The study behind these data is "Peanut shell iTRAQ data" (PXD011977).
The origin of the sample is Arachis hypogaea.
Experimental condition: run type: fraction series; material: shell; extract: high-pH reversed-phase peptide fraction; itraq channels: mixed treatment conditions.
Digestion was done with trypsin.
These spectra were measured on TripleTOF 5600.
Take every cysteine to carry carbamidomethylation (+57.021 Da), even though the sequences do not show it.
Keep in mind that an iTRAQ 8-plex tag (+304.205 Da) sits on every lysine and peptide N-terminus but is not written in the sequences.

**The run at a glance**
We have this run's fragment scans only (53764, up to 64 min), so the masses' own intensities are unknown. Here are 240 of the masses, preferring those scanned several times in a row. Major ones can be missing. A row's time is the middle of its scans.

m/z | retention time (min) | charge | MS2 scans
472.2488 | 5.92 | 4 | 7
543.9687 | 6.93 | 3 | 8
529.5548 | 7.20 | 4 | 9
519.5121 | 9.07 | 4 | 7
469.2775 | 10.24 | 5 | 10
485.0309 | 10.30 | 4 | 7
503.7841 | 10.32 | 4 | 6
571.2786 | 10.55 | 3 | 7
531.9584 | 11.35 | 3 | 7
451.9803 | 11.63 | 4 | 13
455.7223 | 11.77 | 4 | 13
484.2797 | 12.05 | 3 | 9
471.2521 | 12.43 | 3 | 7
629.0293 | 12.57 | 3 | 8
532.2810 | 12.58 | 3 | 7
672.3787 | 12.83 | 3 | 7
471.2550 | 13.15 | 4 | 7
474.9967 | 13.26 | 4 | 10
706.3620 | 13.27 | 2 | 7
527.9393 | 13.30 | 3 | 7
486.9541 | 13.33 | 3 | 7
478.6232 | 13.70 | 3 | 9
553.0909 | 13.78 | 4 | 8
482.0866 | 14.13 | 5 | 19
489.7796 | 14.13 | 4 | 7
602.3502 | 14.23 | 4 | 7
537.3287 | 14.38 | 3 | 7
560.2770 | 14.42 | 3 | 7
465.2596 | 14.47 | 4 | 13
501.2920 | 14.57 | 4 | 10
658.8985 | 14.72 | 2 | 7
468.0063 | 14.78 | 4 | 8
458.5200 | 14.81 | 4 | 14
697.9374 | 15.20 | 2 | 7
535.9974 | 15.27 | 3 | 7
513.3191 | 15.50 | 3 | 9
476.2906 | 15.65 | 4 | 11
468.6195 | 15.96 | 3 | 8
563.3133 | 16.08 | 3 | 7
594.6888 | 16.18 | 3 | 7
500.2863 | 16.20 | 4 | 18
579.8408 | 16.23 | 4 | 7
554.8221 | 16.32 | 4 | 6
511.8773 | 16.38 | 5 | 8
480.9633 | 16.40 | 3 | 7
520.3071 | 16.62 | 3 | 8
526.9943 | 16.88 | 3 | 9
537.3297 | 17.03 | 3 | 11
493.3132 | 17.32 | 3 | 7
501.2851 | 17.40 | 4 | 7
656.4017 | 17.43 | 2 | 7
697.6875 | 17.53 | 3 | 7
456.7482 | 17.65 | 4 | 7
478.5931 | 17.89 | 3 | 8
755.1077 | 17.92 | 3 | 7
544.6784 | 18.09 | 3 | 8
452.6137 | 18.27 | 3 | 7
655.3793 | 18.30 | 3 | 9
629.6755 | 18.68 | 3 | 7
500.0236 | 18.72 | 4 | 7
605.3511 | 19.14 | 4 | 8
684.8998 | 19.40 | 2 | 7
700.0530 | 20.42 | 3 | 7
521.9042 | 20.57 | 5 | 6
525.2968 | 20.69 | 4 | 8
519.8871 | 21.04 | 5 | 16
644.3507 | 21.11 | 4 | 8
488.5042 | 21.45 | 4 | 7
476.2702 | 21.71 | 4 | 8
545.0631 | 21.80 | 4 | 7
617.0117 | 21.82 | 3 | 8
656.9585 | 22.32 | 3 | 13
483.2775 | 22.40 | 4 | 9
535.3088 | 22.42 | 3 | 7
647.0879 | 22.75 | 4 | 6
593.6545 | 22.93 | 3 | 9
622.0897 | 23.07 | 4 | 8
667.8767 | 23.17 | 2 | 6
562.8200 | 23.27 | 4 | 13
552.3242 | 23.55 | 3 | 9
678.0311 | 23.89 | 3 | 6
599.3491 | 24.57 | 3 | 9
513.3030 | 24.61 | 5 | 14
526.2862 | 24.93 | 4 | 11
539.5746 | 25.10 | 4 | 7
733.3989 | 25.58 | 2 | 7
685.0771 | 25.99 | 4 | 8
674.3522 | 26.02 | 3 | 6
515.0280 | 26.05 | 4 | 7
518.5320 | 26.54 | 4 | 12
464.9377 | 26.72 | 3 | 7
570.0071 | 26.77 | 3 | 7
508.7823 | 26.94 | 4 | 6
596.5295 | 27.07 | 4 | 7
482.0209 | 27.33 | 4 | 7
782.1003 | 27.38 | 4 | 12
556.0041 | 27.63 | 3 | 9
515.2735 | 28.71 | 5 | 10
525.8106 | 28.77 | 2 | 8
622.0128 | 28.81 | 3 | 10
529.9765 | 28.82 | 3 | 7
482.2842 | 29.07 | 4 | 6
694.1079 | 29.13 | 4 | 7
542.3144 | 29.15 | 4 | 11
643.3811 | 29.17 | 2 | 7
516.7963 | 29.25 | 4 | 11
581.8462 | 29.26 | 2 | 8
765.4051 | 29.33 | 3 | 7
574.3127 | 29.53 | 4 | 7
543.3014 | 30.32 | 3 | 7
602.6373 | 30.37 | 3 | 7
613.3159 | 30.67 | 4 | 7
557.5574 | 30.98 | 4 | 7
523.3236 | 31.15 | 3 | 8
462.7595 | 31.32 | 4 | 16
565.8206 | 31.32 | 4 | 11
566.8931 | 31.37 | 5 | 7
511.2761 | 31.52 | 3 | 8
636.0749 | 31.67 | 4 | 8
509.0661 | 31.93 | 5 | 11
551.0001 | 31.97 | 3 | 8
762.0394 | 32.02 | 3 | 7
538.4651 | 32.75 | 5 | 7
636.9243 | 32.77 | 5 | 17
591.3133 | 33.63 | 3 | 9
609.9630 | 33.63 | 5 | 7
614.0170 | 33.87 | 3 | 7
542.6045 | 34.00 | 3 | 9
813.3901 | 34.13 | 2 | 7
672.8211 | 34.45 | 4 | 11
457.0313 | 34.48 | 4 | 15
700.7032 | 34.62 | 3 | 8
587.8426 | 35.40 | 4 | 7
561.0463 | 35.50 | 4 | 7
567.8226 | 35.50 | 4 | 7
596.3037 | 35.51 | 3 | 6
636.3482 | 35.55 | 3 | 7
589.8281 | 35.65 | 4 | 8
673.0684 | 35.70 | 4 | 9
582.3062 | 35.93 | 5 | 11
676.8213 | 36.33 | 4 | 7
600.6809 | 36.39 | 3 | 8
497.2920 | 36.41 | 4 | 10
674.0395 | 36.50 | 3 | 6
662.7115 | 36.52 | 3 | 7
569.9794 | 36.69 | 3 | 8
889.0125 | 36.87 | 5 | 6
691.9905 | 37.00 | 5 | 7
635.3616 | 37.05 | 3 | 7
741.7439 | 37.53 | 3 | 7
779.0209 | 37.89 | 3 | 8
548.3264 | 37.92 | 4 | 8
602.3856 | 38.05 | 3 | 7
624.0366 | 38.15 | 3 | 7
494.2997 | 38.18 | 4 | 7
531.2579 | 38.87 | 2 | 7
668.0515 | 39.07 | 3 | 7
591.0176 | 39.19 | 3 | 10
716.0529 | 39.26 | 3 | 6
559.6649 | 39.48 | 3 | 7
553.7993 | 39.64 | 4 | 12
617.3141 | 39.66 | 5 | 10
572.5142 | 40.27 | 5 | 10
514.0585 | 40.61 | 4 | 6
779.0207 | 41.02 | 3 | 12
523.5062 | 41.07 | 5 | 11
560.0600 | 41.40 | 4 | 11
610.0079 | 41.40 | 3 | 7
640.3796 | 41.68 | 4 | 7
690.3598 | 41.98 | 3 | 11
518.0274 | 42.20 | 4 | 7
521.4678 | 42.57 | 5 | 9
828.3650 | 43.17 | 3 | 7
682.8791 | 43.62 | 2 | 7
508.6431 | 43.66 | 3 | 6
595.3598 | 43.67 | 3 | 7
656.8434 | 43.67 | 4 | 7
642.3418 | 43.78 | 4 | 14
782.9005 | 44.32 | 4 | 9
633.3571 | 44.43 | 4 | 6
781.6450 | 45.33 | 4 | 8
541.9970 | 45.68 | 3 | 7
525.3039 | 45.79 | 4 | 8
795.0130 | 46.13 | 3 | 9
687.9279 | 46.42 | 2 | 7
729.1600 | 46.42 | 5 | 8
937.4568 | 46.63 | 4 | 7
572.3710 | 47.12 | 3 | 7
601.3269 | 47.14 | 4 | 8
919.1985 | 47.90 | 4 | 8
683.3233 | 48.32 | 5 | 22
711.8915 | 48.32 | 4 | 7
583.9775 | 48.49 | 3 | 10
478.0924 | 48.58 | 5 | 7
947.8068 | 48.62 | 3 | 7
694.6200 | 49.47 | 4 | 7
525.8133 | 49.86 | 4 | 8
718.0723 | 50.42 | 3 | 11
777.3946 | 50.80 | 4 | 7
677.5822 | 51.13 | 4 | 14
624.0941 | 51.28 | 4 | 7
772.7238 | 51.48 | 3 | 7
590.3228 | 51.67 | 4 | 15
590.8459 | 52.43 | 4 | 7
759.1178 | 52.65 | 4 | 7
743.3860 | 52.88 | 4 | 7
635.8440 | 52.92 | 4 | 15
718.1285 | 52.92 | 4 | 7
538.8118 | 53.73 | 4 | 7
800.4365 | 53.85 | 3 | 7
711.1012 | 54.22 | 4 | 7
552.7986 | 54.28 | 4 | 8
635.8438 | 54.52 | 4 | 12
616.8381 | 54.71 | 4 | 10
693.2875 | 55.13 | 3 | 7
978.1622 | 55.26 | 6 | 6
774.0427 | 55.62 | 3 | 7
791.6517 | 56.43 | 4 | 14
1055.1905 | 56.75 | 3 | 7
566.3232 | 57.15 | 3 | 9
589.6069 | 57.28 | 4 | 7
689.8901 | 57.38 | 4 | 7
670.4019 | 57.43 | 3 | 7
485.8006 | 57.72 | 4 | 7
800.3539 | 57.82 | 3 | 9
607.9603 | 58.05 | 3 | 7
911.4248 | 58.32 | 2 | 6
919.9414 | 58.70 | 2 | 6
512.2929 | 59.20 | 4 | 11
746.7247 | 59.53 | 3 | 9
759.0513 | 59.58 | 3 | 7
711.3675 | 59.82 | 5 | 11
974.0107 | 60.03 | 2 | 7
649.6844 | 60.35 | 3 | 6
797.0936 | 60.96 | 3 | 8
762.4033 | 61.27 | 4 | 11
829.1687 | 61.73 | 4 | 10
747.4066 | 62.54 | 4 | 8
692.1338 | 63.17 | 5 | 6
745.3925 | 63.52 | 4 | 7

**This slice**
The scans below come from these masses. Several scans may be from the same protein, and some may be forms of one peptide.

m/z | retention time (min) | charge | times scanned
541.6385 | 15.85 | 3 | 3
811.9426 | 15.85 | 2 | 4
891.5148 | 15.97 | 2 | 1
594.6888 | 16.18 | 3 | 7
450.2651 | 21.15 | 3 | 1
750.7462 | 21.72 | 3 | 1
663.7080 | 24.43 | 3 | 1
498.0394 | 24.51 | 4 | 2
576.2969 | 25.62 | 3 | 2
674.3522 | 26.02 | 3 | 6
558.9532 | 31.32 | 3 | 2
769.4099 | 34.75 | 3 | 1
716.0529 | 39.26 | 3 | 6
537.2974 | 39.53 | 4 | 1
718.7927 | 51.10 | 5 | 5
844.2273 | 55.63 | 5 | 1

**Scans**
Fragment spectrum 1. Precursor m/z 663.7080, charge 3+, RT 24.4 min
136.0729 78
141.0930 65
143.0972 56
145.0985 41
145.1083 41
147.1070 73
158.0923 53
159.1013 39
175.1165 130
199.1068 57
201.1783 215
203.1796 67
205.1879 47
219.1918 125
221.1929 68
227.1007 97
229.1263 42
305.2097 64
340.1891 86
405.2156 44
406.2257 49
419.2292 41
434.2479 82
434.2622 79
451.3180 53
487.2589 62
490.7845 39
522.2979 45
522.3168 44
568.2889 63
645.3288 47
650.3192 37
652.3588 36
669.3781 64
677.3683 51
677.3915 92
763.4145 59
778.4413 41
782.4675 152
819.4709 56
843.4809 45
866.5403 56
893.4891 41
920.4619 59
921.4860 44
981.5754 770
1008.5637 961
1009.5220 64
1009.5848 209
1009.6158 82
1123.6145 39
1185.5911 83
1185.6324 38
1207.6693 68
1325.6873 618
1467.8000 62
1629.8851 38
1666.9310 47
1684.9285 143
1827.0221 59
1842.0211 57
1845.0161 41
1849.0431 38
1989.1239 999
Match: EKDPELFYLAR
Probability: 0.99
Fragment matches:
136.0729 78 immonium Y
141.0930 65 ?
143.0972 56 ?
145.0985 41 ?
145.1083 41 ?
147.1070 73 ?
158.0923 53 y_1-NH3
159.1013 39 ?
175.1165 130 y_1
199.1068 57 ?
201.1783 215 ?
203.1796 67 ?
205.1879 47 ?
219.1918 125 ?
221.1929 68 ?
227.1007 97 ?
229.1263 42 y_2-NH3
305.2097 64 intact tag
340.1891 86 ?
405.2156 44 ?
406.2257 49 ?
419.2292 41 ?
434.2479 82 ?
434.2622 79 b_1
451.3180 53 ?
487.2589 62 ?
490.7845 39 ?
522.2979 45 y_4
522.3168 44 ?
568.2889 63 ?
645.3288 47 ?
650.3192 37 int. PELFY
652.3588 36 b_6-NH3²⁺
669.3781 64 y_5
677.3683 51 ?
677.3915 92 ?
763.4145 59 ?
778.4413 41 y_10²⁺
782.4675 152 y_6
819.4709 56 ?
843.4809 45 ?
866.5403 56 b_2
893.4891 41 y_7-H2O
920.4619 59 ?
921.4860 44 ?
981.5754 770 b_3
1008.5637 961 y_8
1009.5220 64 ?
1009.5848 209 ?
1009.6158 82 ?
1123.6145 39 ?
1185.5911 83 ?
1185.6324 38 ?
1207.6693 68 b_5
1325.6873 618 ?
1467.8000 62 ?
1629.8851 38 ?
1666.9310 47 ?
1684.9285 143 ?
1827.0221 59 ?
1842.0211 57 ?
1845.0161 41 ?
1849.0431 38 ?
1989.1239 999 p

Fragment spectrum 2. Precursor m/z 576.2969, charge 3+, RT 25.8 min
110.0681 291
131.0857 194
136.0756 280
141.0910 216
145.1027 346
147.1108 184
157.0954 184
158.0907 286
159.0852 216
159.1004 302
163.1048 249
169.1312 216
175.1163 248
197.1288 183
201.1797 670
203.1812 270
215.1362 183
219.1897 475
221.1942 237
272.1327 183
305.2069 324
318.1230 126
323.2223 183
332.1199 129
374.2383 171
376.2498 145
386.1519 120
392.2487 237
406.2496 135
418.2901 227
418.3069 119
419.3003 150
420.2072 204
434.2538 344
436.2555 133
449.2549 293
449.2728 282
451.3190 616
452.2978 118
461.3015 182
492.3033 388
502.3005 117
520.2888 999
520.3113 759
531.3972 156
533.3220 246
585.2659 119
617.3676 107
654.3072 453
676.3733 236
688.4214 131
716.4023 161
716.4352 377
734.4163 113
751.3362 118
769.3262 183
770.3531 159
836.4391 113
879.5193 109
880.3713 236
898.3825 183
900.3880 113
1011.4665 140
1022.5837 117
Match: SGAPVLEDSFMNR
Probability: 0.99
Fragment matches:
110.0681 291 ?
131.0857 194 ?
136.0756 280 ?
141.0910 216 ?
145.1027 346 ?
147.1108 184 ?
157.0954 184 ?
158.0907 286 y_1-NH3
159.0852 216 ?
159.1004 302 ?
163.1048 249 ?
169.1312 216 ?
175.1163 248 y_1
197.1288 183 ?
201.1797 670 ?
203.1812 270 ?
215.1362 183 ?
219.1897 475 ?
221.1942 237 ?
272.1327 183 y_2-NH3
305.2069 324 ?
318.1230 126 ?
323.2223 183 ?
332.1199 129 ?
374.2383 171 ?
376.2498 145 ?
386.1519 120 ?
392.2487 237 b_1
406.2496 135 ?
418.2901 227 ?
418.3069 119 ?
419.3003 150 ?
420.2072 204 y_3
434.2538 344 ?
436.2555 133 ?
449.2549 293 ?
449.2728 282 b_2
451.3190 616 ?
452.2978 118 ?
461.3015 182 ?
492.3033 388 a_3
502.3005 117 b_3-H2O
520.2888 999 ?
520.3113 759 b_3
531.3972 156 ?
533.3220 246 ?
585.2659 119 ?
617.3676 107 b_4
654.3072 453 y_5
676.3733 236 ?
688.4214 131 ?
716.4023 161 ?
716.4352 377 b_5
734.4163 113 ?
751.3362 118 y_6-H2O
769.3262 183 y_6
770.3531 159 ?
836.4391 113 ?
879.5193 109 ?
880.3713 236 y_7-H2O
898.3825 183 y_7
900.3880 113 ?
1011.4665 140 y_8
1022.5837 117 ?

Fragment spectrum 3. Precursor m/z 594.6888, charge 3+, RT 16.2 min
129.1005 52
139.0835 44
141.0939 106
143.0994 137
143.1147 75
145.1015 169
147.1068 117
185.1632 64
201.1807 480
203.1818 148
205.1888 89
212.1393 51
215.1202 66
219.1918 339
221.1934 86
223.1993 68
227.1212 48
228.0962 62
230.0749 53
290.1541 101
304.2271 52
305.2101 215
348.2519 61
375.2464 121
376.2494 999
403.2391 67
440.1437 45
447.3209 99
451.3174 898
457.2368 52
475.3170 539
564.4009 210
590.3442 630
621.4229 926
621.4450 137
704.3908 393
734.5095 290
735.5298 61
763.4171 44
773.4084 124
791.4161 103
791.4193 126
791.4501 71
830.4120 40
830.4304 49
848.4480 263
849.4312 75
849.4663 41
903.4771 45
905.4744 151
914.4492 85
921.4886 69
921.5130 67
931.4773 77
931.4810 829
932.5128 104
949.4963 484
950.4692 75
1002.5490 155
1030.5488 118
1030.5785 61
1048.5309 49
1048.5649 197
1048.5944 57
Match: AVDNSGTVIGIK
Probability: 0.99
Fragment matches:
129.1005 52 ?
139.0835 44 ?
141.0939 106 ?
143.0994 137 ?
143.1147 75 ?
145.1015 169 ?
147.1068 117 ?
185.1632 64 ?
201.1807 480 ?
203.1818 148 ?
205.1888 89 ?
212.1393 51 ?
215.1202 66 ?
219.1918 339 ?
221.1934 86 ?
223.1993 68 ?
227.1212 48 ?
228.0962 62 ?
230.0749 53 int. DN
290.1541 101 ?
304.2271 52 ?
305.2101 215 intact tag
348.2519 61 a_1
375.2464 121 ?
376.2494 999 b_1
403.2391 67 ?
440.1437 45 ?
447.3209 99 a_2
451.3174 898 y_1
457.2368 52 ?
475.3170 539 b_2
564.4009 210 y_2
590.3442 630 b_3
621.4229 926 y_3
621.4450 137 ?
704.3908 393 b_4
734.5095 290 y_4
735.5298 61 ?
763.4171 44 ?
773.4084 124 b_5-H2O
791.4161 103 ?
791.4193 126 b_5
791.4501 71 ?
830.4120 40 ?
830.4304 49 b_6-H2O
848.4480 263 b_6
849.4312 75 ?
849.4663 41 ?
903.4771 45 ?
905.4744 151 ?
914.4492 85 ?
921.4886 69 a_7
921.5130 67 ?
931.4773 77 b_7-H2O
931.4810 829 ?
932.5128 104 ?
949.4963 484 b_7
950.4692 75 ?
1002.5490 155 ?
1030.5488 118 b_8-H2O
1030.5785 61 ?
1048.5309 49 ?
1048.5649 197 b_8
1048.5944 57 ?

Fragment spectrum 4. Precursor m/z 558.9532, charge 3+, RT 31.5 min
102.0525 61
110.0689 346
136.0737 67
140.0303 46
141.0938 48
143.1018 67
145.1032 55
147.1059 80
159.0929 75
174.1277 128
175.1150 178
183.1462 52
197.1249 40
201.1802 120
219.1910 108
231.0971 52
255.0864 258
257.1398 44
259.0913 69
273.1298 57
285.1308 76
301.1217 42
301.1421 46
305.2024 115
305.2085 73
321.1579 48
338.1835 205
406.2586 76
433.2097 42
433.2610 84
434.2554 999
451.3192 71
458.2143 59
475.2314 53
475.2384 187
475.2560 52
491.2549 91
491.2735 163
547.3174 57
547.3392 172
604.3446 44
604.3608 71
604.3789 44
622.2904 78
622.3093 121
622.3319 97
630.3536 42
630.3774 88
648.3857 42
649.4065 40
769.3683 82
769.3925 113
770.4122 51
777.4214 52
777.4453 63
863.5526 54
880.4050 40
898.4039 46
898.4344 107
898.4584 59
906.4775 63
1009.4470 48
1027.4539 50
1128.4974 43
Match: EITEEFFHYR
Probability: 0.99
Fragment matches:
102.0525 61 ?
110.0689 346 immonium H
136.0737 67 immonium Y
140.0303 46 ?
141.0938 48 ?
143.1018 67 ?
145.1032 55 ?
147.1059 80 ?
159.0929 75 ?
174.1277 128 ?
175.1150 178 ?
183.1462 52 ?
197.1249 40 ?
201.1802 120 ?
219.1910 108 ?
231.0971 52 int. TE
255.0864 258 ?
257.1398 44 ?
259.0913 69 int. EE
273.1298 57 ?
285.1308 76 ?
301.1217 42 ?
301.1421 46 ?
305.2024 115 ?
305.2085 73 ?
321.1579 48 y_2-NH3
338.1835 205 y_2
406.2586 76 a_1
433.2097 42 ?
433.2610 84 ?
434.2554 999 b_1
451.3192 71 ?
458.2143 59 y_3-NH3
475.2314 53 ?
475.2384 187 y_3
475.2560 52 ?
491.2549 91 ?
491.2735 163 ?
547.3174 57 ?
547.3392 172 b_2
604.3446 44 ?
604.3608 71 ?
604.3789 44 ?
622.2904 78 ?
622.3093 121 y_4
622.3319 97 ?
630.3536 42 ?
630.3774 88 b_3-H2O
648.3857 42 b_3
649.4065 40 ?
769.3683 82 y_5
769.3925 113 ?
770.4122 51 ?
777.4214 52 b_4
777.4453 63 ?
863.5526 54 ?
880.4050 40 y_6-H2O
898.4039 46 ?
898.4344 107 y_6
898.4584 59 ?
906.4775 63 b_5
1009.4470 48 y_7-H2O
1027.4539 50 y_7
1128.4974 43 y_8

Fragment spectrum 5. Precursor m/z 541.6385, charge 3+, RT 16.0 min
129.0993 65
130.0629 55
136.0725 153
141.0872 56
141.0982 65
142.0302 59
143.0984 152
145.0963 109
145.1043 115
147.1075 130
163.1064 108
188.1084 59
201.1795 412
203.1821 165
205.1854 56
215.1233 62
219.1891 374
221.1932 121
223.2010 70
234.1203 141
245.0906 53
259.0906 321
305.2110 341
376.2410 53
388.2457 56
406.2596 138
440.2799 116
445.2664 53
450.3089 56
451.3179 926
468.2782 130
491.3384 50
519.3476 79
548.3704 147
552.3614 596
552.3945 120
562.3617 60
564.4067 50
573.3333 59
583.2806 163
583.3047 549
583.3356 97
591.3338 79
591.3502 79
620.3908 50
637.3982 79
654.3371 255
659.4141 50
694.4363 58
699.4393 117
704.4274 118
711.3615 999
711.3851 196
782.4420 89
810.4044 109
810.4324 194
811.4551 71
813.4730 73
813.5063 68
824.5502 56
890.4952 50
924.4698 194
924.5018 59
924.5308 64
Match: YN(+0.98)AGVNFTK
Probability: 0.99
Fragment matches:
129.0993 65 ?
130.0629 55 ?
136.0725 153 ?
141.0872 56 ?
141.0982 65 ?
142.0302 59 ?
143.0984 152 ?
145.0963 109 ?
145.1043 115 ?
147.1075 130 ?
163.1064 108 ?
188.1084 59 ?
201.1795 412 ?
203.1821 165 ?
205.1854 56 ?
215.1233 62 ?
219.1891 374 ?
221.1932 121 ?
223.2010 70 ?
234.1203 141 ?
245.0906 53 ?
259.0906 321 ?
305.2110 341 intact tag
376.2410 53 ?
388.2457 56 ?
406.2596 138 ?
440.2799 116 a_1
445.2664 53 ?
450.3089 56 ?
451.3179 926 y_1
468.2782 130 b_1
491.3384 50 ?
519.3476 79 ?
548.3704 147 ?
552.3614 596 y_2
552.3945 120 ?
562.3617 60 ?
564.4067 50 ?
573.3333 59 ?
583.2806 163 ?
583.3047 549 b_2
583.3356 97 ?
591.3338 79 ?
591.3502 79 ?
620.3908 50 ?
637.3982 79 ?
654.3371 255 b_3
659.4141 50 ?
694.4363 58 ?
699.4393 117 y_3
704.4274 118 ?
711.3615 999 b_4
711.3851 196 ?
782.4420 89 ?
810.4044 109 ?
810.4324 194 b_5
811.4551 71 ?
813.4730 73 y_4
813.5063 68 ?
824.5502 56 ?
890.4952 50 ?
924.4698 194 b_6
924.5018 59 ?
924.5308 64 ?

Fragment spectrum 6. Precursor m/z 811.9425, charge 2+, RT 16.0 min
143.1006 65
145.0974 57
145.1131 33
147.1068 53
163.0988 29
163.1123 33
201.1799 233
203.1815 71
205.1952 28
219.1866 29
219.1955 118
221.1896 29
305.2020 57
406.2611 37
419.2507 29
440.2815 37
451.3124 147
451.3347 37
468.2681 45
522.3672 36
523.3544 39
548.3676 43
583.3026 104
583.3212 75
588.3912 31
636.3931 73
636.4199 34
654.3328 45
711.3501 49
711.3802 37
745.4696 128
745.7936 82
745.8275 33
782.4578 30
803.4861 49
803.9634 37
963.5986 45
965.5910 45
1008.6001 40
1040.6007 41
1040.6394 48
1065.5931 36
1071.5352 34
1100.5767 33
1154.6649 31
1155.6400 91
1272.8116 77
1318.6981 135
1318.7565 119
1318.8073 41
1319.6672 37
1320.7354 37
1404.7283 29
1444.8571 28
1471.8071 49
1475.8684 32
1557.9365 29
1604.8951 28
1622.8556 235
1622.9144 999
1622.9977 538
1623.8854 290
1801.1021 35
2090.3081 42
Same neutral mass as scan 5, at another charge and at about the same time. Shared peaks include scan 5's b_1, b_2, b_3, b_4 and y_1.
Match: YN(+0.98)AGVNFTK
Probability: 0.75
Close rivals: another sequence or form 0.25
Fragment matches:
143.1006 65 ?
145.0974 57 ?
145.1131 33 ?
147.1068 53 ?
163.0988 29 ?
163.1123 33 ?
201.1799 233 ?
203.1815 71 ?
205.1952 28 ?
219.1866 29 ?
219.1955 118 ?
221.1896 29 ?
305.2020 57 ?
406.2611 37 ?
419.2507 29 ?
440.2815 37 a_1
451.3124 147 y_1
451.3347 37 ?
468.2681 45 b_1
522.3672 36 ?
523.3544 39 ?
548.3676 43 ?
583.3026 104 b_2
583.3212 75 ?
588.3912 31 ?
636.3931 73 ?
636.4199 34 ?
654.3328 45 b_3
711.3501 49 b_4
711.3802 37 ?
745.4696 128 ?
745.7936 82 ?
745.8275 33 ?
782.4578 30 ?
803.4861 49 ?
803.9634 37 ?
963.5986 45 ?
965.5910 45 ?
1008.6001 40 ?
1040.6007 41 y_7
1040.6394 48 ?
1065.5931 36 ?
1071.5352 34 b_7
1100.5767 33 ?
1154.6649 31 ?
1155.6400 91 y_8
1272.8116 77 ?
1318.6981 135 ?
1318.7565 119 ?
1318.8073 41 ?
1319.6672 37 ?
1320.7354 37 ?
1404.7283 29 ?
1444.8571 28 ?
1471.8071 49 ?
1475.8684 32 ?
1557.9365 29 ?
1604.8951 28 ?
1622.8556 235 ?
1622.9144 999 ?
1622.9977 538 ?
1623.8854 290 ?
1801.1021 35 ?
2090.3081 42 ?

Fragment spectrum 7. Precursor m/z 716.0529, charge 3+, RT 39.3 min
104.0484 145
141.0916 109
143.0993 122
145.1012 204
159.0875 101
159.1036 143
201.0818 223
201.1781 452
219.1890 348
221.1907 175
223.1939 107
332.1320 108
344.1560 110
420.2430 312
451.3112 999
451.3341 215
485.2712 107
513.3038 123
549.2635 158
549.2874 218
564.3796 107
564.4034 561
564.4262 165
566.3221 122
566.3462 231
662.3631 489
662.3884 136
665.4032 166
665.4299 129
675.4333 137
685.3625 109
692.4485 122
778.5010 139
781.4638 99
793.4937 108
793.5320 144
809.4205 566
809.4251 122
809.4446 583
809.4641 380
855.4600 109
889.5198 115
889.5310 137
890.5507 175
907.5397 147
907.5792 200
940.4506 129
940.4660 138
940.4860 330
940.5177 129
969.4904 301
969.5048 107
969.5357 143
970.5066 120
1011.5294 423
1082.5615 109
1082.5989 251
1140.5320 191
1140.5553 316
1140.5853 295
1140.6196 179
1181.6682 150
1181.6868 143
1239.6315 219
Match: DELFMAEVNTQLK
Probability: 0.99
Fragment matches:
104.0484 145 ?
141.0916 109 ?
143.0993 122 ?
145.1012 204 ?
159.0875 101 ?
159.1036 143 ?
201.0818 223 ?
201.1781 452 ?
219.1890 348 ?
221.1907 175 ?
223.1939 107 ?
332.1320 108 ?
344.1560 110 int. NTQ
420.2430 312 b_1
451.3112 999 y_1
451.3341 215 ?
485.2712 107 ?
513.3038 123 ?
549.2635 158 ?
549.2874 218 b_2
564.3796 107 ?
564.4034 561 y_2
564.4262 165 ?
566.3221 122 ?
566.3462 231 ?
662.3631 489 b_3
662.3884 136 ?
665.4032 166 ?
665.4299 129 ?
675.4333 137 y_3-NH3
685.3625 109 ?
692.4485 122 y_3
778.5010 139 ?
781.4638 99 ?
793.4937 108 y_4
793.5320 144 ?
809.4205 566 ?
809.4251 122 b_4
809.4446 583 ?
809.4641 380 ?
855.4600 109 y_12-NH3²⁺
889.5198 115 ?
889.5310 137 y_5-H2O
890.5507 175 ?
907.5397 147 y_5
907.5792 200 ?
940.4506 129 ?
940.4660 138 b_5
940.4860 330 ?
940.5177 129 ?
969.4904 301 ?
969.5048 107 ?
969.5357 143 ?
970.5066 120 ?
1011.5294 423 b_6
1082.5615 109 ?
1082.5989 251 ?
1140.5320 191 ?
1140.5553 316 b_7
1140.5853 295 ?
1140.6196 179 ?
1181.6682 150 ?
1181.6868 143 ?
1239.6315 219 b_8

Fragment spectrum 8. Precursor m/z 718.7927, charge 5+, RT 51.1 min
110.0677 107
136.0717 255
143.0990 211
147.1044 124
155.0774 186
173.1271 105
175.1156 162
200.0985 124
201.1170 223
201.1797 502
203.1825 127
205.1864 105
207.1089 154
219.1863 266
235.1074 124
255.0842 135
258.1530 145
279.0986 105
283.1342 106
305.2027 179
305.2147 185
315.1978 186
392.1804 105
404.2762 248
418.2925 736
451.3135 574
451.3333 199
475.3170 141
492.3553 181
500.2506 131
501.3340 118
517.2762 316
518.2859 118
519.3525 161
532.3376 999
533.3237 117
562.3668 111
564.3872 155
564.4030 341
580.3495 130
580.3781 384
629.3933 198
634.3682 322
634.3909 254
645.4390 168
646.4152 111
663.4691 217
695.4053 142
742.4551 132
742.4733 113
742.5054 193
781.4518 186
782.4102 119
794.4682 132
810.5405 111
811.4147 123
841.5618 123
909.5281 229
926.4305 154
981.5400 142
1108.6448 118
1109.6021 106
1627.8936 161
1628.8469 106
Match: none found

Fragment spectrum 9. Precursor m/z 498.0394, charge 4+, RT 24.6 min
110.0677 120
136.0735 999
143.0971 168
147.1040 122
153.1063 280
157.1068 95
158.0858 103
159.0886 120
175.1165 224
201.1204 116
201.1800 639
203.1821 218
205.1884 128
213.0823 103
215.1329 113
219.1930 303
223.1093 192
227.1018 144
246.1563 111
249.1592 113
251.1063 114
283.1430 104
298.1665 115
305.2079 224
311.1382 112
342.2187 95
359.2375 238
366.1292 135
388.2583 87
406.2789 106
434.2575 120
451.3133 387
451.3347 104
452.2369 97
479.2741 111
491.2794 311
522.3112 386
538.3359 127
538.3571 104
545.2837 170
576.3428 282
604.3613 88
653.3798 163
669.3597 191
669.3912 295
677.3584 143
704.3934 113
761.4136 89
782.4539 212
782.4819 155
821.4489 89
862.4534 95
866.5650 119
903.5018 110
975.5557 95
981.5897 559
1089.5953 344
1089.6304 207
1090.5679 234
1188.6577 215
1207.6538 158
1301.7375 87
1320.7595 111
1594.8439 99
The same neutral mass as scan 1, at another charge and at about the same time. Recurring here: that scan's b_1, b_3, b_5, y_1, y_4 and y_6.
Match: EKDPELFYLAR
Probability: 0.99
Fragment matches:
110.0677 120 ?
136.0735 999 immonium Y
143.0971 168 ?
147.1040 122 ?
153.1063 280 ?
157.1068 95 y_1-H2O
158.0858 103 ?
159.0886 120 ?
175.1165 224 y_1
201.1204 116 ?
201.1800 639 ?
203.1821 218 ?
205.1884 128 ?
213.0823 103 ?
215.1329 113 ?
219.1930 303 ?
223.1093 192 ?
227.1018 144 ?
246.1563 111 y_2
249.1592 113 ?
251.1063 114 ?
283.1430 104 ?
298.1665 115 ?
305.2079 224 ?
311.1382 112 ?
342.2187 95 y_3-NH3
359.2375 238 y_3
366.1292 135 ?
388.2583 87 ?
406.2789 106 ?
434.2575 120 b_1
451.3133 387 ?
451.3347 104 ?
452.2369 97 ?
479.2741 111 ?
491.2794 311 ?
522.3112 386 y_4
538.3359 127 ?
538.3571 104 ?
545.2837 170 ?
576.3428 282 ?
604.3613 88 ?
653.3798 163 ?
669.3597 191 y_5
669.3912 295 ?
677.3584 143 ?
704.3934 113 ?
761.4136 89 ?
782.4539 212 y_6
782.4819 155 ?
821.4489 89 ?
862.4534 95 ?
866.5650 119 b_2
903.5018 110 ?
975.5557 95 ?
981.5897 559 b_3
1089.5953 344 ?
1089.6304 207 ?
1090.5679 234 ?
1188.6577 215 ?
1207.6538 158 b_5
1301.7375 87 ?
1320.7595 111 b_6
1594.8439 99 ?

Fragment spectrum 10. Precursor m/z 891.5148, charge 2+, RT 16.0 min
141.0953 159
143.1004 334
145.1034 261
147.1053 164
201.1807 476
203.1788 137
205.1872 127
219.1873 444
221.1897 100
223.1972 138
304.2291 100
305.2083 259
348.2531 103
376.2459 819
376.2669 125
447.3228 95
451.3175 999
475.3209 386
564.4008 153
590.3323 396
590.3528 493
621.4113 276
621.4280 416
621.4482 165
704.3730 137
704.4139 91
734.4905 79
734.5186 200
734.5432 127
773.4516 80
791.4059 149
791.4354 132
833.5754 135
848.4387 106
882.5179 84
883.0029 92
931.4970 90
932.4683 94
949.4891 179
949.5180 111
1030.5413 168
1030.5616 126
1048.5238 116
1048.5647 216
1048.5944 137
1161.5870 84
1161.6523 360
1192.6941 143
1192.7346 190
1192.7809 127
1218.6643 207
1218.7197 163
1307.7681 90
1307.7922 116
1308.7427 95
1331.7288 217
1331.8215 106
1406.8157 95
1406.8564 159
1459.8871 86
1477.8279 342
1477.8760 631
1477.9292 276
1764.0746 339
Same neutral mass as scan 3, in a different charge state and at about the same time. The peaks in common include scan 3's b_5, b_6, b_7, b_8, y_1, y_2, y_3 and y_4.
Match: AVDNSGTVIGIK
Probability: 0.99
Fragment matches:
141.0953 159 ?
143.1004 334 ?
145.1034 261 ?
147.1053 164 ?
201.1807 476 ?
203.1788 137 ?
205.1872 127 ?
219.1873 444 ?
221.1897 100 ?
223.1972 138 ?
304.2291 100 ?
305.2083 259 ?
348.2531 103 a_1
376.2459 819 b_1
376.2669 125 ?
447.3228 95 a_2
451.3175 999 y_1
475.3209 386 b_2
564.4008 153 y_2
590.3323 396 ?
590.3528 493 b_3
621.4113 276 ?
621.4280 416 y_3
621.4482 165 ?
704.3730 137 ?
704.4139 91 ?
734.4905 79 ?
734.5186 200 y_4
734.5432 127 ?
773.4516 80 ?
791.4059 149 b_5
791.4354 132 ?
833.5754 135 y_5
848.4387 106 b_6
882.5179 84 p-H2O²⁺
883.0029 92 p-NH3²⁺
931.4970 90 b_7-H2O
932.4683 94 b_7-NH3
949.4891 179 b_7
949.5180 111 ?
1030.5413 168 b_8-H2O
1030.5616 126 ?
1048.5238 116 ?
1048.5647 216 b_8
1048.5944 137 ?
1161.5870 84 ?
1161.6523 360 b_9
1192.6941 143 ?
1192.7346 190 y_9
1192.7809 127 ?
1218.6643 207 b_10
1218.7197 163 ?
1307.7681 90 y_10
1307.7922 116 ?
1308.7427 95 ?
1331.7288 217 b_11
1331.8215 106 ?
1406.8157 95 y_11
1406.8564 159 ?
1459.8871 86 ?
1477.8279 342 ?
1477.8760 631 ?
1477.9292 276 ?
1764.0746 339 ?

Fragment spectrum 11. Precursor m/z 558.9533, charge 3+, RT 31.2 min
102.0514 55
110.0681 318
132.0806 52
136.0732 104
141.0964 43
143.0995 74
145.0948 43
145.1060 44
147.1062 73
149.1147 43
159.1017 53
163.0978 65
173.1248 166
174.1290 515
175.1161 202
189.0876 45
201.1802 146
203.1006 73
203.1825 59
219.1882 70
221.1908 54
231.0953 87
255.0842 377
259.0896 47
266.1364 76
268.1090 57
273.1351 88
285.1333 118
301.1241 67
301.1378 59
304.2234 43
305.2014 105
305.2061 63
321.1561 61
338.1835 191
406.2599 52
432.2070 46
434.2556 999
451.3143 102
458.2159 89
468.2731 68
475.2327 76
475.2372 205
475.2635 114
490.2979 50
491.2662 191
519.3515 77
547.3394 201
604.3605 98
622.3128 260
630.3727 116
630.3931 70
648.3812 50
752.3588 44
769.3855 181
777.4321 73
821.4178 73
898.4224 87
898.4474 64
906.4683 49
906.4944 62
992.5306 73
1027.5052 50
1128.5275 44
The same precursor as scan 4 and at about the same time. Shared peaks include scan 4's b_3, b_4, b_5, y_2, y_3, y_4, y_5 and y_6.
Match: EITEEFFHYR
Probability: 0.99
Fragment matches:
102.0514 55 ?
110.0681 318 ?
132.0806 52 ?
136.0732 104 immonium Y
141.0964 43 ?
143.0995 74 ?
145.0948 43 ?
145.1060 44 ?
147.1062 73 ?
149.1147 43 ?
159.1017 53 ?
163.0978 65 ?
173.1248 166 ?
174.1290 515 ?
175.1161 202 y_1
189.0876 45 ?
201.1802 146 ?
203.1006 73 ?
203.1825 59 ?
219.1882 70 ?
221.1908 54 ?
231.0953 87 ?
255.0842 377 ?
259.0896 47 ?
266.1364 76 ?
268.1090 57 ?
273.1351 88 ?
285.1333 118 int. FH
301.1241 67 ?
301.1378 59 ?
304.2234 43 ?
305.2014 105 ?
305.2061 63 ?
321.1561 61 y_2-NH3
338.1835 191 y_2
406.2599 52 a_1
432.2070 46 int. FFH
434.2556 999 b_1
451.3143 102 ?
458.2159 89 y_3-NH3
468.2731 68 ?
475.2327 76 ?
475.2372 205 y_3
475.2635 114 ?
490.2979 50 ?
491.2662 191 ?
519.3515 77 a_2
547.3394 201 b_2
604.3605 98 ?
622.3128 260 y_4
630.3727 116 b_3-H2O
630.3931 70 ?
648.3812 50 b_3
752.3588 44 y_5-NH3
769.3855 181 y_5
777.4321 73 b_4
821.4178 73 ?
898.4224 87 y_6
898.4474 64 ?
906.4683 49 b_5
906.4944 62 ?
992.5306 73 ?
1027.5052 50 ?
1128.5275 44 y_8

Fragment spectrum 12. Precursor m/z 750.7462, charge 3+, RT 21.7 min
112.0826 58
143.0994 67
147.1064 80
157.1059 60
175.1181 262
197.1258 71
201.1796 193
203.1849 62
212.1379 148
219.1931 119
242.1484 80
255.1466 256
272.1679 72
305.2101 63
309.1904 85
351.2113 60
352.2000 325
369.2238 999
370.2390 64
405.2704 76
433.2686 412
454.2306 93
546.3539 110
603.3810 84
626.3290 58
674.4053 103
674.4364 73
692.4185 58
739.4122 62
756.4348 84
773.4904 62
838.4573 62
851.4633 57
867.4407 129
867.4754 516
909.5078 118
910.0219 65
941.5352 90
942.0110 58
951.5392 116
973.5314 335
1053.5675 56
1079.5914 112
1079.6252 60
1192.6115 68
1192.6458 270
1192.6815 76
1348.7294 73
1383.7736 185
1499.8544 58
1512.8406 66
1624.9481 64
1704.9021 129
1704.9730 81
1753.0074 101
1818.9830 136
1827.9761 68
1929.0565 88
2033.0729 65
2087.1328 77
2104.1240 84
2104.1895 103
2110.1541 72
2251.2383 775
Match: QLGAVERPLDQLQEPPR
Probability: 0.50
Close rivals: QLGAVERPIDQLQEPPR 0.50
Fragment matches, taking the likeliest candidate:
112.0826 58 ?
143.0994 67 ?
147.1064 80 ?
157.1059 60 ?
175.1181 262 y_1
197.1258 71 ?
201.1796 193 ?
203.1849 62 ?
212.1379 148 ?
219.1931 119 ?
242.1484 80 ?
255.1466 256 y_2-NH3
272.1679 72 y_2
305.2101 63 ?
309.1904 85 ?
351.2113 60 ?
352.2000 325 y_3-NH3
369.2238 999 y_3
370.2390 64 ?
405.2704 76 a_1
433.2686 412 b_1
454.2306 93 int. PLDQ
546.3539 110 b_2
603.3810 84 b_3
626.3290 58 y_5
674.4053 103 b_4
674.4364 73 ?
692.4185 58 ?
739.4122 62 y_6
756.4348 84 b_11²⁺
773.4904 62 b_5
838.4573 62 ?
851.4633 57 ?
867.4407 129 ?
867.4754 516 y_7
909.5078 118 y_16²⁺
910.0219 65 ?
941.5352 90 b_14²⁺
942.0110 58 ?
951.5392 116 ?
973.5314 335 ?
1053.5675 56 ?
1079.5914 112 ?
1079.6252 60 ?
1192.6115 68 ?
1192.6458 270 y_10
1192.6815 76 ?
1348.7294 73 y_11
1383.7736 185 b_10
1499.8544 58 ?
1512.8406 66 ?
1624.9481 64 b_12
1704.9021 129 y_15
1704.9730 81 ?
1753.0074 101 b_13
1818.9830 136 ?
1827.9761 68 ?
1929.0565 88 ?
2033.0729 65 ?
2087.1328 77 ?
2104.1240 84 ?
2104.1895 103 ?
2110.1541 72 ?
2251.2383 775 ?

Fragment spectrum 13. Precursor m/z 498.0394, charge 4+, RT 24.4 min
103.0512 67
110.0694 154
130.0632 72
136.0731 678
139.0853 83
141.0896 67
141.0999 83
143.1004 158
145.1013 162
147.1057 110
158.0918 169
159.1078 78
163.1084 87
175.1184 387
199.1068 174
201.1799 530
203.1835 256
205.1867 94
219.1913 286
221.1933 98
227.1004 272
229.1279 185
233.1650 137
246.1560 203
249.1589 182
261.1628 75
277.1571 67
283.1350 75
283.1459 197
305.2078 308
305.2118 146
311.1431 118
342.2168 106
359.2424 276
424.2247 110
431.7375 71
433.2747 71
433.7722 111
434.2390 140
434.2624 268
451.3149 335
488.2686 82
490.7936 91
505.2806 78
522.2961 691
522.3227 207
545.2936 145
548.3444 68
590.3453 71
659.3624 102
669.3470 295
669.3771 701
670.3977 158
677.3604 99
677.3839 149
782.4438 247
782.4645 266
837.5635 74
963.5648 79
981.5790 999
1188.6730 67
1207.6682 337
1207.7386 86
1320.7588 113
The same precursor as scan 9 and at about the same time. Recurring here: scan 9's b_1, b_3, b_5, b_6, y_1, y_2, y_3 and y_6.
Match: EKDPELFYLAR
Probability: 0.99
Fragment matches:
103.0512 67 ?
110.0694 154 ?
130.0632 72 ?
136.0731 678 immonium Y
139.0853 83 ?
141.0896 67 ?
141.0999 83 ?
143.1004 158 ?
145.1013 162 ?
147.1057 110 ?
158.0918 169 y_1-NH3
159.1078 78 ?
163.1084 87 ?
175.1184 387 y_1
199.1068 174 int. PE-CO
201.1799 530 ?
203.1835 256 ?
205.1867 94 ?
219.1913 286 ?
221.1933 98 ?
227.1004 272 int. PE
229.1279 185 y_2-NH3
233.1650 137 ?
246.1560 203 y_2
249.1589 182 ?
261.1628 75 ?
277.1571 67 ?
283.1350 75 ?
283.1459 197 ?
305.2078 308 ?
305.2118 146 intact tag
311.1431 118 ?
342.2168 106 y_3-NH3
359.2424 276 y_3
424.2247 110 int. LFY
431.7375 71 ?
433.2747 71 ?
433.7722 111 ?
434.2390 140 ?
434.2624 268 b_1
451.3149 335 ?
488.2686 82 ?
490.7936 91 ?
505.2806 78 y_4-NH3
522.2961 691 y_4
522.3227 207 ?
545.2936 145 ?
548.3444 68 ?
590.3453 71 ?
659.3624 102 ?
669.3470 295 ?
669.3771 701 y_5
670.3977 158 ?
677.3604 99 ?
677.3839 149 ?
782.4438 247 ?
782.4645 266 y_6
837.5635 74 ?
963.5648 79 b_3-H2O
981.5790 999 b_3
1188.6730 67 ?
1207.6682 337 b_5
1207.7386 86 ?
1320.7588 113 b_6

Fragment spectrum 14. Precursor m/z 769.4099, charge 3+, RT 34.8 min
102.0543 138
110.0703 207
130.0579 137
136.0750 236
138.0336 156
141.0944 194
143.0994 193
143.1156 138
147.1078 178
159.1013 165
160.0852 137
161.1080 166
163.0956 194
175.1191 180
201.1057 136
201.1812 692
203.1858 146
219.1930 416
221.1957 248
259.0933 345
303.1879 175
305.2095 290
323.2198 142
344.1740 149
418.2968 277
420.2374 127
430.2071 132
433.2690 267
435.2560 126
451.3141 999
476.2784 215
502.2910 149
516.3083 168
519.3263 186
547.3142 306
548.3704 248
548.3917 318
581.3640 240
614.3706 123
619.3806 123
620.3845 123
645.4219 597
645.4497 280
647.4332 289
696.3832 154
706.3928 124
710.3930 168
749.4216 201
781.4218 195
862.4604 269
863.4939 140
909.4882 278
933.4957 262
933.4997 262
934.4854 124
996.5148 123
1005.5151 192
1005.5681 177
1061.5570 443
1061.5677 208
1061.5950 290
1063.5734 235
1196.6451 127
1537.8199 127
Match: no peptide assigned

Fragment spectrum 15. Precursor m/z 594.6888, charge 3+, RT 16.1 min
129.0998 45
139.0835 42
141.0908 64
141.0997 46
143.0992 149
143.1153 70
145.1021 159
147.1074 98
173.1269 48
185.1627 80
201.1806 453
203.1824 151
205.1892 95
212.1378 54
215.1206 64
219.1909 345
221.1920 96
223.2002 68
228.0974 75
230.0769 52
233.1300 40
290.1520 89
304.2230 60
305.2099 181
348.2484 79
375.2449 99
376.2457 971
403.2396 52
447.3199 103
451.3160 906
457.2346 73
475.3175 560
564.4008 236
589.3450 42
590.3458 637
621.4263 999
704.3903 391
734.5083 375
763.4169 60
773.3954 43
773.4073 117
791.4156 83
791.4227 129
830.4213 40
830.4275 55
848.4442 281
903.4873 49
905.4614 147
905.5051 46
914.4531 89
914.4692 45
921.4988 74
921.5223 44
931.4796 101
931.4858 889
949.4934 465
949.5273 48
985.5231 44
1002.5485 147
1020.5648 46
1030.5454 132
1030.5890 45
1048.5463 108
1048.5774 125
The same precursor as scan 3 and at about the same time. Shared peaks include scan 3's b_5, b_6, b_7, b_8, y_1, y_2, y_3 and y_4.
Match: AVDNSGTVIGIK
Probability: 0.99
Fragment matches:
129.0998 45 ?
139.0835 42 ?
141.0908 64 ?
141.0997 46 ?
143.0992 149 ?
143.1153 70 ?
145.1021 159 ?
147.1074 98 ?
173.1269 48 ?
185.1627 80 ?
201.1806 453 ?
203.1824 151 ?
205.1892 95 ?
212.1378 54 ?
215.1206 64 ?
219.1909 345 ?
221.1920 96 ?
223.2002 68 ?
228.0974 75 ?
230.0769 52 int. DN
233.1300 40 ?
290.1520 89 ?
304.2230 60 ?
305.2099 181 ?
348.2484 79 a_1
375.2449 99 ?
376.2457 971 b_1
403.2396 52 ?
447.3199 103 a_2
451.3160 906 y_1
457.2346 73 ?
475.3175 560 b_2
564.4008 236 y_2
589.3450 42 ?
590.3458 637 b_3
621.4263 999 y_3
704.3903 391 b_4
734.5083 375 y_4
763.4169 60 ?
773.3954 43 ?
773.4073 117 b_5-H2O
791.4156 83 ?
791.4227 129 b_5
830.4213 40 ?
830.4275 55 b_6-H2O
848.4442 281 b_6
903.4873 49 ?
905.4614 147 ?
905.5051 46 ?
914.4531 89 ?
914.4692 45 ?
921.4988 74 a_7
921.5223 44 ?
931.4796 101 b_7-H2O
931.4858 889 ?
949.4934 465 b_7
949.5273 48 ?
985.5231 44 ?
1002.5485 147 ?
1020.5648 46 a_8
1030.5454 132 b_8-H2O
1030.5890 45 ?
1048.5463 108 b_8
1048.5774 125 ?

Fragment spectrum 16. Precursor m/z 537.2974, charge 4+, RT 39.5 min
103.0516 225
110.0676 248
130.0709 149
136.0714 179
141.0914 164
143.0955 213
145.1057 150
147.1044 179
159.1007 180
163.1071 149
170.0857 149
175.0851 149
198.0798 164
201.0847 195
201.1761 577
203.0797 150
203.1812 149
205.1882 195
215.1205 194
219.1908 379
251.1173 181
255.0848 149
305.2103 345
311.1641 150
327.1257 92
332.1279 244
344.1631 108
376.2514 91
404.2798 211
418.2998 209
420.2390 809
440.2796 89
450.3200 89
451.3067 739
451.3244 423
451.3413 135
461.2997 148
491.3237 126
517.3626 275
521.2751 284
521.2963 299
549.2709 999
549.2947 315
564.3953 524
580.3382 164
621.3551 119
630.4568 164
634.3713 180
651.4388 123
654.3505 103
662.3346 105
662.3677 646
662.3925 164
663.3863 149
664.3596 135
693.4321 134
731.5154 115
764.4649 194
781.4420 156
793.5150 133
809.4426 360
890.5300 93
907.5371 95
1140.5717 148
Same neutral mass as scan 7, at another charge and at about the same time. Shared peaks include scan 7's b_1, b_2, b_3, b_4, b_7, y_2 and y_5.
Match: DELFMAEVNTQLK
Probability: 0.99
Fragment matches:
103.0516 225 ?
110.0676 248 ?
130.0709 149 ?
136.0714 179 ?
141.0914 164 ?
143.0955 213 ?
145.1057 150 ?
147.1044 179 ?
159.1007 180 ?
163.1071 149 ?
170.0857 149 ?
175.0851 149 ?
198.0798 164 ?
201.0847 195 ?
201.1761 577 ?
203.0797 150 ?
203.1812 149 ?
205.1882 195 ?
215.1205 194 ?
219.1908 379 ?
251.1173 181 ?
255.0848 149 ?
305.2103 345 ?
311.1641 150 ?
327.1257 92 ?
332.1279 244 int. MAE
344.1631 108 ?
376.2514 91 ?
404.2798 211 ?
418.2998 209 ?
420.2390 809 b_1
440.2796 89 ?
450.3200 89 ?
451.3067 739 ?
451.3244 423 y_1
451.3413 135 ?
461.2997 148 ?
491.3237 126 ?
517.3626 275 ?
521.2751 284 ?
521.2963 299 a_2
549.2709 999 ?
549.2947 315 b_2
564.3953 524 y_2
580.3382 164 ?
621.3551 119 ?
630.4568 164 ?
634.3713 180 a_3
651.4388 123 ?
654.3505 103 ?
662.3346 105 ?
662.3677 646 b_3
662.3925 164 ?
663.3863 149 ?
664.3596 135 ?
693.4321 134 ?
731.5154 115 ?
764.4649 194 ?
781.4420 156 a_4
793.5150 133 y_4
809.4426 360 b_4
890.5300 93 y_5-NH3
907.5371 95 y_5
1140.5717 148 b_7

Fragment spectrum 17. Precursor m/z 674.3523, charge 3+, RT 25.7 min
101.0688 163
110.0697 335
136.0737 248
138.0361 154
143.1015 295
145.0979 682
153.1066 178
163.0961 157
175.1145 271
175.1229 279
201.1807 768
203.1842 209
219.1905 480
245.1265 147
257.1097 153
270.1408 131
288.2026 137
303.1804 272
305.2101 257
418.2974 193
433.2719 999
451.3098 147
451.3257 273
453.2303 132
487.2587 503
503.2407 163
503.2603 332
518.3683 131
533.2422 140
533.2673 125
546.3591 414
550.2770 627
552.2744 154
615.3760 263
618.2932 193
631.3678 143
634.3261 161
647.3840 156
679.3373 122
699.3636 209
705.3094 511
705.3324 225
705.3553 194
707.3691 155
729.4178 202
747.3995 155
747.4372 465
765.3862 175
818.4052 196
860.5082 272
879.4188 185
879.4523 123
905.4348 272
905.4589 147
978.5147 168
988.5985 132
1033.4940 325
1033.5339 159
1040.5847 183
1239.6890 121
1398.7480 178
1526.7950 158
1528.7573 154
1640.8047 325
Match: QISNLQQSISDAEQR
Probability: 0.99
Fragment matches:
101.0688 163 ?
110.0697 335 ?
136.0737 248 ?
138.0361 154 ?
143.1015 295 ?
145.0979 682 ?
153.1066 178 ?
163.0961 157 ?
175.1145 271 ?
175.1229 279 y_1
201.1807 768 ?
203.1842 209 ?
219.1905 480 ?
245.1265 147 ?
257.1097 153 ?
270.1408 131 ?
288.2026 137 ?
303.1804 272 y_2
305.2101 257 ?
418.2974 193 ?
433.2719 999 b_1
451.3098 147 ?
451.3257 273 ?
453.2303 132 y_8²⁺
487.2587 503 ?
503.2407 163 ?
503.2603 332 y_4
518.3683 131 a_2
533.2422 140 ?
533.2673 125 ?
546.3591 414 b_2
550.2770 627 ?
552.2744 154 ?
615.3760 263 b_3-H2O
618.2932 193 y_5
631.3678 143 ?
634.3261 161 ?
647.3840 156 ?
679.3373 122 ?
699.3636 209 ?
705.3094 511 y_6
705.3324 225 ?
705.3553 194 ?
707.3691 155 ?
729.4178 202 b_4-H2O
747.3995 155 ?
747.4372 465 b_4
765.3862 175 ?
818.4052 196 y_7
860.5082 272 b_5
879.4188 185 ?
879.4523 123 ?
905.4348 272 y_8
905.4589 147 ?
978.5147 168 ?
988.5985 132 b_6
1033.4940 325 y_9
1033.5339 159 ?
1040.5847 183 ?
1239.6890 121 ?
1398.7480 178 ?
1526.7950 158 ?
1528.7573 154 ?
1640.8047 325 ?

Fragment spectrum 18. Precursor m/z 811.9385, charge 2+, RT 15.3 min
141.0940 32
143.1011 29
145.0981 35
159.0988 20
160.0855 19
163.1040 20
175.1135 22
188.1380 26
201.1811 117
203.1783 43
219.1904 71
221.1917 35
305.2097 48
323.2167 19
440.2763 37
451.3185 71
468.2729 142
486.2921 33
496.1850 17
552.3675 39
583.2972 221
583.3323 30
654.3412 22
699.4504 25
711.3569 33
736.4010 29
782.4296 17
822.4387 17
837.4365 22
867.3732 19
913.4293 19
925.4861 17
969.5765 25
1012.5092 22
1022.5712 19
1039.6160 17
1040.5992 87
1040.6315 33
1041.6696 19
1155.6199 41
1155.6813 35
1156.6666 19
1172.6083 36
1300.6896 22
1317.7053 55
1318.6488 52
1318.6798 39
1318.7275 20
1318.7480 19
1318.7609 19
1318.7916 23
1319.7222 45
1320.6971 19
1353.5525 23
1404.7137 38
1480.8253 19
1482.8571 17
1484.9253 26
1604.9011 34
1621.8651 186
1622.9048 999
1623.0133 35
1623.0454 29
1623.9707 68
The same neutral mass as scan 5, at another charge. Recurring here: scan 5's b_1, b_2, b_3, b_4, y_1 and y_2.
Match: YN(+0.98)AGVNFTK
Probability: 0.99
Fragment matches:
141.0940 32 ?
143.1011 29 ?
145.0981 35 ?
159.0988 20 ?
160.0855 19 ?
163.1040 20 ?
175.1135 22 ?
188.1380 26 ?
201.1811 117 ?
203.1783 43 ?
219.1904 71 ?
221.1917 35 ?
305.2097 48 intact tag
323.2167 19 ?
440.2763 37 a_1
451.3185 71 y_1
468.2729 142 b_1
486.2921 33 ?
496.1850 17 ?
552.3675 39 y_2
583.2972 221 b_2
583.3323 30 ?
654.3412 22 b_3
699.4504 25 ?
711.3569 33 b_4
736.4010 29 ?
782.4296 17 ?
822.4387 17 ?
837.4365 22 ?
867.3732 19 ?
913.4293 19 ?
925.4861 17 ?
969.5765 25 y_6
1012.5092 22 ?
1022.5712 19 ?
1039.6160 17 ?
1040.5992 87 y_7
1040.6315 33 ?
1041.6696 19 ?
1155.6199 41 y_8
1155.6813 35 ?
1156.6666 19 ?
1172.6083 36 b_8
1300.6896 22 ?
1317.7053 55 ?
1318.6488 52 ?
1318.6798 39 ?
1318.7275 20 ?
1318.7480 19 ?
1318.7609 19 ?
1318.7916 23 ?
1319.7222 45 ?
1320.6971 19 ?
1353.5525 23 ?
1404.7137 38 ?
1480.8253 19 ?
1482.8571 17 ?
1484.9253 26 ?
1604.9011 34 ?
1621.8651 186 ?
1622.9048 999 p
1623.0133 35 ?
1623.0454 29 ?
1623.9707 68 ?

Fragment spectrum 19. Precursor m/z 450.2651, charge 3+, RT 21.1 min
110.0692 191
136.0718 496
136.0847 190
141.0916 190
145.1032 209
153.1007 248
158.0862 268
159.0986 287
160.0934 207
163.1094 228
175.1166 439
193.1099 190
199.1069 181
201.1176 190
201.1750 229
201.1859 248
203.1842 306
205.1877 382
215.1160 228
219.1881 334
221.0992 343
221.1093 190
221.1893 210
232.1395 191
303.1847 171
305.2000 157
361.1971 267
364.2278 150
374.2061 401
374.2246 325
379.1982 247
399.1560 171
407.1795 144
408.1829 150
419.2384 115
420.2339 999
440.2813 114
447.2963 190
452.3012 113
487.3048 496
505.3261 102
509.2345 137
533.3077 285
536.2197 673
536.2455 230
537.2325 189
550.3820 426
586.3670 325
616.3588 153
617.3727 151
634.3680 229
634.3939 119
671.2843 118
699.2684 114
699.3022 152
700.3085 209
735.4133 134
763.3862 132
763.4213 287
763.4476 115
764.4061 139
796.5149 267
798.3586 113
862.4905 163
Match: DITEVIAAGR
Probability: 0.99
Fragment matches:
110.0692 191 ?
136.0718 496 ?
136.0847 190 ?
141.0916 190 ?
145.1032 209 ?
153.1007 248 ?
158.0862 268 ?
159.0986 287 ?
160.0934 207 ?
163.1094 228 ?
175.1166 439 y_1
193.1099 190 ?
199.1069 181 ?
201.1176 190 ?
201.1750 229 ?
201.1859 248 ?
203.1842 306 ?
205.1877 382 ?
215.1160 228 y_2-NH3
219.1881 334 ?
221.0992 343 ?
221.1093 190 ?
221.1893 210 ?
232.1395 191 y_2
303.1847 171 ?
305.2000 157 ?
361.1971 267 ?
364.2278 150 ?
374.2061 401 ?
374.2246 325 ?
379.1982 247 ?
399.1560 171 ?
407.1795 144 ?
408.1829 150 ?
419.2384 115 ?
420.2339 999 b_1
440.2813 114 ?
447.2963 190 ?
452.3012 113 ?
487.3048 496 y_5
505.3261 102 a_2
509.2345 137 ?
533.3077 285 ?
536.2197 673 ?
536.2455 230 ?
537.2325 189 ?
550.3820 426 ?
586.3670 325 y_6
616.3588 153 b_3-H2O
617.3727 151 ?
634.3680 229 b_3
634.3939 119 ?
671.2843 118 ?
699.2684 114 ?
699.3022 152 ?
700.3085 209 ?
735.4133 134 a_4
763.3862 132 ?
763.4213 287 b_4
763.4476 115 ?
764.4061 139 ?
796.5149 267 ?
798.3586 113 ?
862.4905 163 b_5

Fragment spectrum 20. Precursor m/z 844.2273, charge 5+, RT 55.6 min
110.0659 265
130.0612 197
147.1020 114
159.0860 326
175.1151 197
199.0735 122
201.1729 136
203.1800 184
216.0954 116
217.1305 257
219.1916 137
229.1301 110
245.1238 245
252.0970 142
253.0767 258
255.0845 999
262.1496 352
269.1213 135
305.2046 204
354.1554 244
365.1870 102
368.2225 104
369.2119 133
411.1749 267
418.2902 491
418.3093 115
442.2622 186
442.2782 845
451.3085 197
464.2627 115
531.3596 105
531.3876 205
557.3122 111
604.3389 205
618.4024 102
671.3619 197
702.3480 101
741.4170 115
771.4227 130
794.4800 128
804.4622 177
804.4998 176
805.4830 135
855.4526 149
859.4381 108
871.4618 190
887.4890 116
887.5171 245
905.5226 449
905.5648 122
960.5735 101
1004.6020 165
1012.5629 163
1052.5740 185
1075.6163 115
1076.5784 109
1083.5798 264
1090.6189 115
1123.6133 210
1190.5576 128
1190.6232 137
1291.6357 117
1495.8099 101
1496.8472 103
Match: LLSGETVQSASQQPEAVVHN(+0.98)IVFWTN(+0.98)GFTVNDGPLR
Probability: 0.40
Close rivals: LLSGETVQSASQ(+0.98)QPEAVVHNIVFWTN(+0.98)GFTVNDGPLR 0.20; LLSGETVQSASQQ(+0.98)PEAVVHNIVFWTN(+0.98)GFTVNDGPLR 0.15; LLSGETVQ(+0.98)SASQQPEAVVHNIVFWTN(+0.98)GFTVNDGPLR 0.10; another sequence or form 0.15
Fragment matches, taking the likeliest candidate:
110.0659 265 ?
130.0612 197 ?
147.1020 114 ?
159.0860 326 ?
175.1151 197 ?
199.0735 122 ?
201.1729 136 ?
203.1800 184 ?
216.0954 116 ?
217.1305 257 ?
219.1916 137 ?
229.1301 110 ?
245.1238 245 ?
252.0970 142 ?
253.0767 258 ?
255.0845 999 ?
262.1496 352 ?
269.1213 135 ?
305.2046 204 ?
354.1554 244 ?
365.1870 102 ?
368.2225 104 y_3-NH3
369.2119 133 ?
411.1749 267 ?
418.2902 491 b_1
418.3093 115 ?
442.2622 186 ?
442.2782 845 y_4
451.3085 197 ?
464.2627 115 ?
531.3596 105 ?
531.3876 205 b_2
557.3122 111 y_5
604.3389 205 ?
618.4024 102 b_3
671.3619 197 ?
702.3480 101 ?
741.4170 115 ?
771.4227 130 ?
794.4800 128 ?
804.4622 177 b_5
804.4998 176 ?
805.4830 135 ?
855.4526 149 ?
859.4381 108 ?
871.4618 190 y_8
887.4890 116 ?
887.5171 245 b_6-H2O
905.5226 449 b_6
905.5648 122 ?
960.5735 101 ?
1004.6020 165 b_7
1012.5629 163 ?
1052.5740 185 ?
1075.6163 115 ?
1076.5784 109 ?
1083.5798 264 ?
1090.6189 115 ?
1123.6133 210 ?
1190.5576 128 y_11
1190.6232 137 ?
1291.6357 117 y_12
1495.8099 101 ?
1496.8472 103 ?

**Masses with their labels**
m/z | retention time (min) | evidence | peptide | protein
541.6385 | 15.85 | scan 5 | YN(+0.98)AGVNFTK | Mitochondrial outer membrane protein porin (A0A444X7Z4)
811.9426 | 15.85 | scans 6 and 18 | YN(+0.98)AGVNFTK | Mitochondrial outer membrane protein porin (A0A444X7Z4)
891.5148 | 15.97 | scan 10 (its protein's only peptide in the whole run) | AVDNSGTVIGIK | Proteasome subunit alpha type (A0A445B1X8) (rests on one peptide)
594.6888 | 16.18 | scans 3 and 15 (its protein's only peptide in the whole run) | AVDNSGTVIGIK | Proteasome subunit alpha type (A0A445B1X8) (rests on one peptide)
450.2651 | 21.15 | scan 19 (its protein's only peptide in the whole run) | DITEVIAAGR | 60S acidic ribosomal protein (A0A445E7A5) (rests on one peptide)
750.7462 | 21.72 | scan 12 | QLGAVERPLDQLQEPPR (I or L uncertain) | UBX domain-containing protein (A0A445AXX4)
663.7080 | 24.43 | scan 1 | EKDPELFYLAR | FAD-binding PCMH-type domain-containing protein (A0A445EDF0)
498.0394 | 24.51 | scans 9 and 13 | EKDPELFYLAR | FAD-binding PCMH-type domain-containing protein (A0A445EDF0)
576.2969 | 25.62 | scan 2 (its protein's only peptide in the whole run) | SGAPVLEDSFMNR | Uncharacterized protein (A0A445BRQ3) (rests on one peptide)
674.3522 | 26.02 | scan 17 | QISNLQQSISDAEQR | KRT1 of Homo sapiens (or a close relative), a contaminant
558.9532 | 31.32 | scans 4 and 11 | EITEEFFHYR | FAD-binding PCMH-type domain-containing protein (A0A445EDF0)
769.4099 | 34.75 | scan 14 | not assigned | -
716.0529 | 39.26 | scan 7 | DELFMAEVNTQLK | Mitochondrial outer membrane protein porin (A0A444X7Z4)
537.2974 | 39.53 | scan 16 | DELFMAEVNTQLK | Mitochondrial outer membrane protein porin (A0A444X7Z4)
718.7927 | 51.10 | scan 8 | not assigned | -
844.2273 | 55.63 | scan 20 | LLSGETVQSASQQPEAVVHN(+0.98)IVFWTN(+0.98)GFTVNDGPLR (site uncertain) | UBX domain-containing protein (A0A445AXX4)

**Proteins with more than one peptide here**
- Scans 1, 4, 9, 11 and 13: 2 peptides of FAD-binding PCMH-type domain-containing protein (Ahy_A02g007784, A0A445EDF0). These scans cover residues 252-262 and 519-528 of its 862 residues.
- Scans 5, 7, 16 and 18: 2 peptides of Mitochondrial outer membrane protein porin (Ahy_B10g105436, A0A444X7Z4). These scans cover residues 49-61 and 223-231 of its 341 residues. Scan 6 may belong here too.
- Scans 12 and 20: 2 peptides of UBX domain-containing protein (Ahy_B01g056071, A0A445AXX4). These scans cover residues 71-87 and 97-132 of its 300 residues.